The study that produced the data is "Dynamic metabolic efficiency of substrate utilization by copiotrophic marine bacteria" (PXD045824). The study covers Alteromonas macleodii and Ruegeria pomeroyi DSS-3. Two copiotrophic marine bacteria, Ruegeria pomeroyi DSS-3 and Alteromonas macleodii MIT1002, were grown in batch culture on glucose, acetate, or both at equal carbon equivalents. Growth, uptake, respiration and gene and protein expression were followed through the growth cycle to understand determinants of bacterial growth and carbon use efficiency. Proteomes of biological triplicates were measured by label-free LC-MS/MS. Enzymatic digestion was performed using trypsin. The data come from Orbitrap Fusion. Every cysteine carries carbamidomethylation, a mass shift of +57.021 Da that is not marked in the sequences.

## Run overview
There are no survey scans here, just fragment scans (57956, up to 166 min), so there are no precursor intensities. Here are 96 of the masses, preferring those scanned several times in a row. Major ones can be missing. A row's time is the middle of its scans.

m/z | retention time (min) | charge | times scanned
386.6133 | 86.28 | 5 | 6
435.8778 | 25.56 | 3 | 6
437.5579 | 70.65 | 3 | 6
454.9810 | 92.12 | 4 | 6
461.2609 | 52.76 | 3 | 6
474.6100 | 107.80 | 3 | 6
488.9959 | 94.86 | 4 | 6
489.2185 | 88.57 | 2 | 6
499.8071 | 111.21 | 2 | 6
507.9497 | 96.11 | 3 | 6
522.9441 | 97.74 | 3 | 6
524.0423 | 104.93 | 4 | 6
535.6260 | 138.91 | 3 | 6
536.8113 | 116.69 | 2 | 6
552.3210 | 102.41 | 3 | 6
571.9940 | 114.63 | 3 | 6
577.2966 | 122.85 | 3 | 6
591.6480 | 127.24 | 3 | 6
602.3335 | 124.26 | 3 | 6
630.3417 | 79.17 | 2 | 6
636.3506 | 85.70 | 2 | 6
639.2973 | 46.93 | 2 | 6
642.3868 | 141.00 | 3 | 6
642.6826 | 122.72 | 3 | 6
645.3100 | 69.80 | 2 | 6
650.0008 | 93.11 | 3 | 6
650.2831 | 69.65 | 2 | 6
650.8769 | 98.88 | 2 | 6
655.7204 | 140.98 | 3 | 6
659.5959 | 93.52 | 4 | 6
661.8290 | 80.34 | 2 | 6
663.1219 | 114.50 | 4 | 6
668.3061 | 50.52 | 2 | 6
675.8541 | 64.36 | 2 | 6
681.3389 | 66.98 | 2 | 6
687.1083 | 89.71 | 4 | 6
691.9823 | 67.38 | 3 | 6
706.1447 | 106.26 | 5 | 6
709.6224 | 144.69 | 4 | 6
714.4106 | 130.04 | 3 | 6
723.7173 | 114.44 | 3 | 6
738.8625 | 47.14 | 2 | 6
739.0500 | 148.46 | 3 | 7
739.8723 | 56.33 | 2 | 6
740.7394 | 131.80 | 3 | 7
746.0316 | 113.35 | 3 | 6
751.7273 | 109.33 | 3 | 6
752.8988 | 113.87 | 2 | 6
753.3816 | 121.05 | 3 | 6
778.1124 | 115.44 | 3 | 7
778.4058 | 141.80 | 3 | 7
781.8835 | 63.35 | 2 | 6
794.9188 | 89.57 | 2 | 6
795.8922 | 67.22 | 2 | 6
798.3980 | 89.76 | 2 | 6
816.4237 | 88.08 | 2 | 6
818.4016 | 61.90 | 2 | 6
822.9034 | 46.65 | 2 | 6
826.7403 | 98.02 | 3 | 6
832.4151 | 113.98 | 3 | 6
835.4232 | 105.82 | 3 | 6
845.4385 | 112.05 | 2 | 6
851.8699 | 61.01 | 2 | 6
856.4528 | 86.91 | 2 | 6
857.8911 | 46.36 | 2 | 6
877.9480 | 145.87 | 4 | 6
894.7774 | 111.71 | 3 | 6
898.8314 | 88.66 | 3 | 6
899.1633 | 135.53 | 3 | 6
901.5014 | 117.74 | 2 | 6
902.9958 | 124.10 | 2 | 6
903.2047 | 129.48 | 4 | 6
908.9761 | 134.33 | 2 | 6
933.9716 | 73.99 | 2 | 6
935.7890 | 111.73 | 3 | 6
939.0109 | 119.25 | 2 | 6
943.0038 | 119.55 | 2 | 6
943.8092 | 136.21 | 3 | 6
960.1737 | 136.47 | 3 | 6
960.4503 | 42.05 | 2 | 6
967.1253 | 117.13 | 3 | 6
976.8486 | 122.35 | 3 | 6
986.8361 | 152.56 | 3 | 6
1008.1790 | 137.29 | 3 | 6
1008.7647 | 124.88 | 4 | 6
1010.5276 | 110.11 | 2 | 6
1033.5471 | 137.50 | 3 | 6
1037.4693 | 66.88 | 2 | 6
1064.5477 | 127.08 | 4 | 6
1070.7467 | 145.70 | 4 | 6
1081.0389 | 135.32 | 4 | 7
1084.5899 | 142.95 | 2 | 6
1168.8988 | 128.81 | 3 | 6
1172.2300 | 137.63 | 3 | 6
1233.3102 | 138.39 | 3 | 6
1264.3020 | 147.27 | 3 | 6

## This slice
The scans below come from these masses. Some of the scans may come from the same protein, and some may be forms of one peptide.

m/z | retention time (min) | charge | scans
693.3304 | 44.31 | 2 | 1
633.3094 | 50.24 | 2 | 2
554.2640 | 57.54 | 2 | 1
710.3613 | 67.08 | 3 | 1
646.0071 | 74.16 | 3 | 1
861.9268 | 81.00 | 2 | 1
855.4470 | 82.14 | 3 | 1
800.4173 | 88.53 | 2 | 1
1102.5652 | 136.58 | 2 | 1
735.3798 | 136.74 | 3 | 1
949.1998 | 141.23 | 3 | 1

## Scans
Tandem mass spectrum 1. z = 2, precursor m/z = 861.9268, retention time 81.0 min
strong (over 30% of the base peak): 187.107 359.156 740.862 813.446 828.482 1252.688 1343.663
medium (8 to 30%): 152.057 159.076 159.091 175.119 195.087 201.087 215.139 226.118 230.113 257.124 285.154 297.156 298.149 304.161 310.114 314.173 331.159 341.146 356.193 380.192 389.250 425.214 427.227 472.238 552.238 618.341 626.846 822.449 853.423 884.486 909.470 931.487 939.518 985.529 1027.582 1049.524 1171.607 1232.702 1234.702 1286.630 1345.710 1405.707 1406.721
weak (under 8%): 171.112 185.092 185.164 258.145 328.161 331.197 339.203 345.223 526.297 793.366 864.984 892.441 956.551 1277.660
Top hit: LEHGDWTAPALVEER
Assignment confidence: 0.99
Source protein: DNA 3'-5' helicase (SPO3873, Q5LLP9)
Identified fragments:
mz,ion
159.091,immonium W
175.119,y1
215.139,a2
304.161,y2
310.114,int. HGD
380.192,b3
552.238,b5
740.862,y13^2
813.446,y7
884.486,y8
985.529,y9
1171.607,y10
1286.630,y11
1343.663,y12

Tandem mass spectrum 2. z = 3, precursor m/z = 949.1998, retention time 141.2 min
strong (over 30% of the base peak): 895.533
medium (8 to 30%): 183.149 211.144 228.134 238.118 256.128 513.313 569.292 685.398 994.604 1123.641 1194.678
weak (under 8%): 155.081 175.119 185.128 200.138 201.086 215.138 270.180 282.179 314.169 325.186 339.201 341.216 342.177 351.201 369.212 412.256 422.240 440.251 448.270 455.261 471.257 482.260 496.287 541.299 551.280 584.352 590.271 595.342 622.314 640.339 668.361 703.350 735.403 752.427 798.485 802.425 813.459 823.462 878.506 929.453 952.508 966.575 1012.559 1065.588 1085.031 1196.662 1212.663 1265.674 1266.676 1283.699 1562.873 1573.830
Top hit: GVLNSPALAEIFAPGTLAEVPITAPLGAR
Assignment confidence: 0.98
Source protein: DNA 3'-5' helicase (SPO3873, Q5LLP9)
Identified fragments:
mz,ion
155.081,int. PG
175.119,y1
183.149,int. PI-CO
185.128,int. AL
200.138,int. LN-CO
201.086,int. AE
211.144,int. PI
215.138,int. TL
228.134,int. LN
238.118,int. SPA-H2O
256.128,int. SPA
270.180,b3
282.179,int. PAL
314.169,int. LAE
339.201,int. APLG
369.212,int. SPAL
440.251,int. PGTLA
448.270,y9^2
471.257,b5
482.260,int. PALAE
496.287,y5-NH3
513.313,y5
551.280,b6-NH3
569.292,int. PGTLAE
584.352,y6
595.342,int. PALAEI
622.314,b7-NH3
668.361,y7-NH3
685.398,y7
735.403,b8-NH3
752.427,b8
798.485,y8
823.462,b9
878.506,y9-NH3
895.533,y9
952.508,b10
994.604,y10
1065.588,b11
1123.641,y11
1194.678,y12
1212.663,b12
1265.674,b13-H2O
1266.676,b13-NH3
1283.699,b13
1562.873,y16

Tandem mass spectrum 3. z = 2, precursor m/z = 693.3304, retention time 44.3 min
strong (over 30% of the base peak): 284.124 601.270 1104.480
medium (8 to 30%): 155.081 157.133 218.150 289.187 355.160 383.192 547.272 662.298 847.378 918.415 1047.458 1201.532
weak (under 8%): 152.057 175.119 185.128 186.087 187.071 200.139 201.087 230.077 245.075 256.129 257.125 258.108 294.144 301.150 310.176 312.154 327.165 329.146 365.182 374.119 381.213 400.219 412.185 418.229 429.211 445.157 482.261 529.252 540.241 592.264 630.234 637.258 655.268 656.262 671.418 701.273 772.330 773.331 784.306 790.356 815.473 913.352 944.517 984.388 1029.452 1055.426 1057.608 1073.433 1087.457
Top hit: ALPGEAGQDEEAAK
Assignment confidence: 0.99
Source protein: DNA 3'-5' helicase (SPO3873, Q5LLP9)
Identified fragments:
mz,ion
155.081,int. PG
157.133,a2
185.128,b2
186.087,int. GQ
187.071,int. GE
200.139,y2-H2O
201.087,int. EA
218.150,y2
245.075,int. DE
257.125,int. AGQ
258.108,int. GEA
284.124,int. PGE
289.187,y3
355.160,int. PGEA
374.119,int. DEE
400.219,y4-H2O
412.185,int. PGEAG
418.229,y4
445.157,int. DEEA
540.241,int. PGEAGQ
547.272,y5
592.264,y12-H2O^2
601.270,y12^2
662.298,y6
773.331,y7-NH3
790.356,y7
847.378,y8
918.415,y9
1029.452,y10-H2O
1047.458,y10
1087.457,y11-NH3
1104.480,y11
1201.532,y12
Looks chimeric with: GGDVIEGSPTAVKR/2 at m/z 693.37, with y1 175.119, b3 230.077, b4 329.146, y6 671.418, y8 815.473, y9 944.517

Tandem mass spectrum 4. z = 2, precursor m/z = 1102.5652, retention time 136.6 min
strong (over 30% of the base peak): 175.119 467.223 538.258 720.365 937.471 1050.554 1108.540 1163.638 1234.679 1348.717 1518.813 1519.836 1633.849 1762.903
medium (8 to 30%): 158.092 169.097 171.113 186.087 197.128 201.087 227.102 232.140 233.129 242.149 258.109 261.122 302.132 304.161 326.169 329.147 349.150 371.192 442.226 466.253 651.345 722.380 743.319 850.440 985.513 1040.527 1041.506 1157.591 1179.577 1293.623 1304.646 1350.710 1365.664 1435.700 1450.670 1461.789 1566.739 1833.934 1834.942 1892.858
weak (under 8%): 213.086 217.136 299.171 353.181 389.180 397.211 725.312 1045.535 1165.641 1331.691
Top hit: LGAEAEDGINALLSQALAYER
Assignment confidence: 0.99
Source protein: DNA 3'-5' helicase (SPO3873, Q5LLP9)
Identified fragments:
mz,ion
158.092,y1-NH3
171.113,b2
175.119,y1
186.087,int. NA
201.087,int. AE
242.149,b3
258.109,int. GAE
299.171,int. INA
304.161,y2
329.147,int. GAEA
353.181,b4-H2O
371.192,b4
442.226,b5
467.223,y3
538.258,y4
651.345,y5
722.380,y6
725.312,b8-H2O
743.319,b8
850.440,y7
937.471,y8
1050.554,y9
1163.638,y10
1234.679,y11
1331.691,y12-NH3
1348.717,y12
1461.789,y13
1518.813,y14
1633.849,y15
1762.903,y16
1833.934,y17
1834.942,y17 13C

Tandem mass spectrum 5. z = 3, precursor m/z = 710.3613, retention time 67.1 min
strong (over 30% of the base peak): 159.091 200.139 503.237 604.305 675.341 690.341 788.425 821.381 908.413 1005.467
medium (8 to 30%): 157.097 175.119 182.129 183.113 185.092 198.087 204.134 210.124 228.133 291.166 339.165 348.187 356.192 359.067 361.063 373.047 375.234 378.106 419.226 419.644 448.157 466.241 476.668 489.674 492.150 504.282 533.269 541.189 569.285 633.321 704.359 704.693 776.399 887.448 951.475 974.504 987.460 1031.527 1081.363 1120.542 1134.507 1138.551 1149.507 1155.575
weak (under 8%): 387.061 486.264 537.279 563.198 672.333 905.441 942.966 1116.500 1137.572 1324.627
Top hit: QVQAARPDTSTWLAANAGSGK
Assignment confidence: 0.99
Source protein: DNA 3'-5' helicase (SPO3873, Q5LLP9)
Identified fragments:
mz,ion
159.091,immonium W
200.139,a2
204.134,y2
210.124,b2-H2O
228.133,b2
291.166,y3
339.165,b3-NH3
348.187,y4
356.192,b3
419.226,y5
533.269,y6
569.285,b11-H2O^2
604.305,y7
675.341,y8
704.359,precursor-H2O^3
704.693,precursor-NH3^3
788.425,y9
887.448,y18^2
942.966,y19-NH3^2
951.475,y19^2
974.504,y10
1137.572,b11-H2O
1138.551,b11-NH3
1155.575,b11
1324.627,b12-NH3

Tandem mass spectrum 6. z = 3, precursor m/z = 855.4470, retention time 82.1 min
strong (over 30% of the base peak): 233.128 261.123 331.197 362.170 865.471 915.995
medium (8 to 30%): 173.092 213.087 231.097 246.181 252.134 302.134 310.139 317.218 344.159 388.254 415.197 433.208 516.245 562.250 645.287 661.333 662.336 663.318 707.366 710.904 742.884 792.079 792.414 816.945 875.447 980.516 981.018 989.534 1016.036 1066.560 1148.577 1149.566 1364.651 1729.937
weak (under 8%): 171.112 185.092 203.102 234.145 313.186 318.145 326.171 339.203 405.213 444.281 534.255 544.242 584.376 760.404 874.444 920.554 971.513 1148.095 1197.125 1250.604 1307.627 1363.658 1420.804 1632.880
Top hit: ATPYTAETPPDWASRPAPAPVAAVK
Assignment confidence: 0.90
Source protein: DNA 3'-5' helicase (SPO3873, Q5LLP9)
Identified fragments:
mz,ion
173.092,b2
246.181,y2
252.134,b3-H2O
302.134,int. TAE
310.139,int. PPD
317.218,y3
339.203,int. APVA
344.159,int. TPY-H2O
362.170,int. TPY
388.254,y4
405.213,a4
415.197,b4-H2O
433.208,b4
516.245,b5-H2O
534.255,b5
562.250,int. PYTAE
584.376,y6
710.904,y14^2
816.945,y16^2
865.471,y17^2
915.995,y18^2
920.554,y10
971.513,y19-H2O^2
980.516,y19^2
981.018,y19^2 13C
1016.036,y20^2
1066.560,y21^2
1148.095,y22^2
1420.804,y14
1632.880,y16
1729.937,y17

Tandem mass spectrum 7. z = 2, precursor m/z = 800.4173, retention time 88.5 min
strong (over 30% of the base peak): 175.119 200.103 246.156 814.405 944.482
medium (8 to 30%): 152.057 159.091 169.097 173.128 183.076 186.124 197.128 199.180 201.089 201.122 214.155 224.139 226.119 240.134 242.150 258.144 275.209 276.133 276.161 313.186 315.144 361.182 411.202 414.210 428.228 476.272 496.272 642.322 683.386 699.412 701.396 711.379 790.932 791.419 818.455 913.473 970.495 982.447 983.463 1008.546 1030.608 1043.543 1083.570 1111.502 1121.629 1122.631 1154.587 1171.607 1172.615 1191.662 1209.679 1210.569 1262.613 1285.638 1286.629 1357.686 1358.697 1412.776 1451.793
Top hit: AQLSDLGVPGAIDDAR as its M+2 isotope
Assignment confidence: 0.99
Source protein: DNA 3'-5' helicase (SPO3873, Q5LLP9)
Identified fragments:
mz,ion
175.119,y1
183.076,b2-NH3
200.103,b2
226.119,int. PGA
242.150,int. GAI
246.156,y2
313.186,b3
361.182,y3
642.322,y6-H2O
814.405,y8
913.473,y9
970.495,y10
1083.570,y11
1285.638,y13

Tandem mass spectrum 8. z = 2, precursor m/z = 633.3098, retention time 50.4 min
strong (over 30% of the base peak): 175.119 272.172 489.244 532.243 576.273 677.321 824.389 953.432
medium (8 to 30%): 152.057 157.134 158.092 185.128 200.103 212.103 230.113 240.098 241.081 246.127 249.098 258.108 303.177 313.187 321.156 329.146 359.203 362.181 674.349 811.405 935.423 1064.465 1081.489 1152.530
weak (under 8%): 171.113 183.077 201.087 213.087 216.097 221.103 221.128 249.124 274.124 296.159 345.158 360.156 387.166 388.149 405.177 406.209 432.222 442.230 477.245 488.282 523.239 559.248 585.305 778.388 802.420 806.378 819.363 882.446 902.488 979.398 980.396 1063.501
Top hit: LAQEFTSGEGAR
Assignment confidence: 0.99
Source protein: DNA 3'-5' helicase (SPO3873, Q5LLP9)
Identified fragments:
mz,ion
157.134,a2
158.092,y1-NH3
175.119,y1
185.128,b2
200.103,int. AQ
221.128,int. FT-CO
230.113,int. QE-CO
240.098,int. QE-H2O
249.124,int. FT
258.108,int. QE
296.159,b3-NH3
303.177,y3
313.187,b3
329.146,int. AQE
387.166,int. QEF-H2O
405.177,int. QEF
432.222,y4
442.230,b4
489.244,y5
532.243,y10-H2O^2
559.248,y6-NH3
576.273,y6
677.321,y7
806.378,y8-H2O
824.389,y8
935.423,y9-H2O
953.432,y9
1064.465,y10-NH3
1081.489,y10
1152.530,y11

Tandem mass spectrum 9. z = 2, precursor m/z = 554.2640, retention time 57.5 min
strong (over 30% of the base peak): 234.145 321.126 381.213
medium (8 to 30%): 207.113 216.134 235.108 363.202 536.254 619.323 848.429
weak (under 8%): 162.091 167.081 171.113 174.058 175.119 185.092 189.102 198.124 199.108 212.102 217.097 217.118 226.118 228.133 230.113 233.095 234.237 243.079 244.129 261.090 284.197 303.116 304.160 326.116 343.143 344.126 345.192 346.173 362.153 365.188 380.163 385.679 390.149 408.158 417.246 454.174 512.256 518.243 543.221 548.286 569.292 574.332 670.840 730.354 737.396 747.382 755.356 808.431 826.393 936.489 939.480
Top hit: QMTGVGDMIR
Assignment confidence: 0.45
Source protein: DNA 3'-5' helicase (SPO3873, Q5LLP9), if the peptide is right
Identified fragments:
mz,ion
175.119,y1
243.079,b2-NH3
343.143,b3-H2O
344.126,b3-NH3
365.188,y7-H2O^2
730.354,y7-NH3
747.382,y7
848.429,y8

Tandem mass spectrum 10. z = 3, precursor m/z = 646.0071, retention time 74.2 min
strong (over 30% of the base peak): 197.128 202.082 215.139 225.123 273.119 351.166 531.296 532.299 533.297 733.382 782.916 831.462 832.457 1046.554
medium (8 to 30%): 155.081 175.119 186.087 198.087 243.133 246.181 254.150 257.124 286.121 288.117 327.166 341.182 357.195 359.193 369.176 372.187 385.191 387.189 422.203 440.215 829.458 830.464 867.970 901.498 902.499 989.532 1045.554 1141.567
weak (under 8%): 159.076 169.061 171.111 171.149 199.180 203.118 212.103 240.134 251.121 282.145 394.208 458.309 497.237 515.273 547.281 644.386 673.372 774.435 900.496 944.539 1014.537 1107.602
Top hit: SNAVVPARPEACPEGLLR
Assignment confidence: 0.90
Source protein: DNA 3'-5' helicase (SPO3873, Q5LLP9)
Identified fragments:
mz,ion
175.119,y1
202.082,b2
273.119,b3
372.187,b4
458.309,y4
733.382,y13^2
782.916,y14^2
832.457,y15^2
867.970,y16^2
1141.567,y10

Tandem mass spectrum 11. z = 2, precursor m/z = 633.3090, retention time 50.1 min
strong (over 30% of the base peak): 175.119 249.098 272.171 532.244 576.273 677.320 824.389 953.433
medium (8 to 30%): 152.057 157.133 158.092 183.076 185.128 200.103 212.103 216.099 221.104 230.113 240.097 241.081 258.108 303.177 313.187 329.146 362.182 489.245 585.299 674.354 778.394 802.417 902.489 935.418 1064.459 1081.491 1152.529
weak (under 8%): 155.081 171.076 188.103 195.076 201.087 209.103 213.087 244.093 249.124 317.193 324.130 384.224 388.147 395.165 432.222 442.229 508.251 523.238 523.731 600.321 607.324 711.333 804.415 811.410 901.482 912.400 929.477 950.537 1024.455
The same precursor as scan 8 and at about the same time. The peaks in common include scan 8's y4, y5, y6, y7, y8, y9, y10 and y11.
Top hit: LAQEFTSGEGAR
Assignment confidence: 0.99
Source protein: DNA 3'-5' helicase (SPO3873, Q5LLP9)
Identified fragments:
mz,ion
157.133,a2
158.092,y1-NH3
175.119,y1
185.128,b2
200.103,int. AQ
230.113,int. QE-CO
240.097,int. QE-H2O
244.093,int. GEG
249.124,int. FT
258.108,int. QE
303.177,y3
313.187,b3
329.146,int. AQE
432.222,y4
442.229,b4
489.245,y5
532.244,y10-H2O^2
576.273,y6
677.320,y7
824.389,y8
935.418,y9-H2O
953.433,y9
1064.459,y10-NH3
1081.491,y10
1152.529,y11

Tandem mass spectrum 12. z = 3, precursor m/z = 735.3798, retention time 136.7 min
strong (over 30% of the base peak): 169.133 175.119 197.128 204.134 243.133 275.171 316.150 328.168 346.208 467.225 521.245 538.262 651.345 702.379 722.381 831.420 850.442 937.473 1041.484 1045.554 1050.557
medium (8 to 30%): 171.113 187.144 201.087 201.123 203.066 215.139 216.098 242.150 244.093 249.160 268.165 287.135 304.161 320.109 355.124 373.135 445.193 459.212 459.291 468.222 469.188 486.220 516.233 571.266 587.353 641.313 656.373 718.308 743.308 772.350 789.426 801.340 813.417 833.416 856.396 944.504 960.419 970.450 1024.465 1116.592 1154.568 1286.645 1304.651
The same neutral mass as scan 4, in a different charge state and at about the same time. Shared peaks include that scan's y2, y3, y4, y5, y6, y7, y8 and y9.
Top hit: LGAEAEDGINALLSQALAYER
Assignment confidence: 0.99
Source protein: DNA 3'-5' helicase (SPO3873, Q5LLP9)
Identified fragments:
mz,ion
171.113,b2
175.119,y1
201.087,int. AE
201.123,int. LS
216.098,int. SQ
242.150,b3
287.135,y2-NH3
304.161,y2
373.135,int. AEDG
467.225,y3
538.262,y4
571.266,b6
651.345,y5
722.381,y6
833.416,y7-NH3
850.442,y7
856.396,b9
937.473,y8
970.450,b10
1024.465,b11-NH3
1041.484,b11
1050.557,y9
1154.568,b12
Looks chimeric with: SDLEPVMMGMATIEDQIAAGK/3 at m/z 736.35, with b2 203.066, y2 204.134, y3 275.171, b3 316.150, y4 346.208, b4 445.193, y5 459.291, y6 587.353, b6 641.313, y7 702.379, b7 772.350, y8 831.420, y9 944.504, b9 960.419, y10 1045.554, y11 1116.592, y13 1304.651

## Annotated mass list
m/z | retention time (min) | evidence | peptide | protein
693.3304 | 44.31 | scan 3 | ALPGEAGQDEEAAK | DNA 3'-5' helicase (Q5LLP9)
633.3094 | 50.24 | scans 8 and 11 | LAQEFTSGEGAR | DNA 3'-5' helicase (Q5LLP9)
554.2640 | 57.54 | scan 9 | QMTGVGDMIR (only a guess) | DNA 3'-5' helicase (Q5LLP9), if the peptide is right
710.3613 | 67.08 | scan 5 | QVQAARPDTSTWLAANAGSGK | DNA 3'-5' helicase (Q5LLP9)
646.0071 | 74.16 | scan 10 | SNAVVPARPEACPEGLLR | DNA 3'-5' helicase (Q5LLP9)
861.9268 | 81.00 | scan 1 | LEHGDWTAPALVEER | DNA 3'-5' helicase (Q5LLP9)
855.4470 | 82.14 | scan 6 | ATPYTAETPPDWASRPAPAPVAAVK | DNA 3'-5' helicase (Q5LLP9)
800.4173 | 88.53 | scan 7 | AQLSDLGVPGAIDDAR as its M+2 isotope | DNA 3'-5' helicase (Q5LLP9)
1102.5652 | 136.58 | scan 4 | LGAEAEDGINALLSQALAYER | DNA 3'-5' helicase (Q5LLP9)
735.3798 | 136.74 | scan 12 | LGAEAEDGINALLSQALAYER | DNA 3'-5' helicase (Q5LLP9)
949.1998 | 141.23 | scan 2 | GVLNSPALAEIFAPGTLAEVPITAPLGAR | DNA 3'-5' helicase (Q5LLP9)

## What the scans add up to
- Scans 1, 2, 3, 4, 5, 6, 7, 8, 10, 11 and 12: 9 peptides of DNA 3'-5' helicase (SPO3873, Q5LLP9). These scans cover residues 11-31, 86-101, 408-419, 721-741, 892-931, 943-956, 1002-1030 and 1053-1070 of its 1118 residues. Scan 9 may belong here too.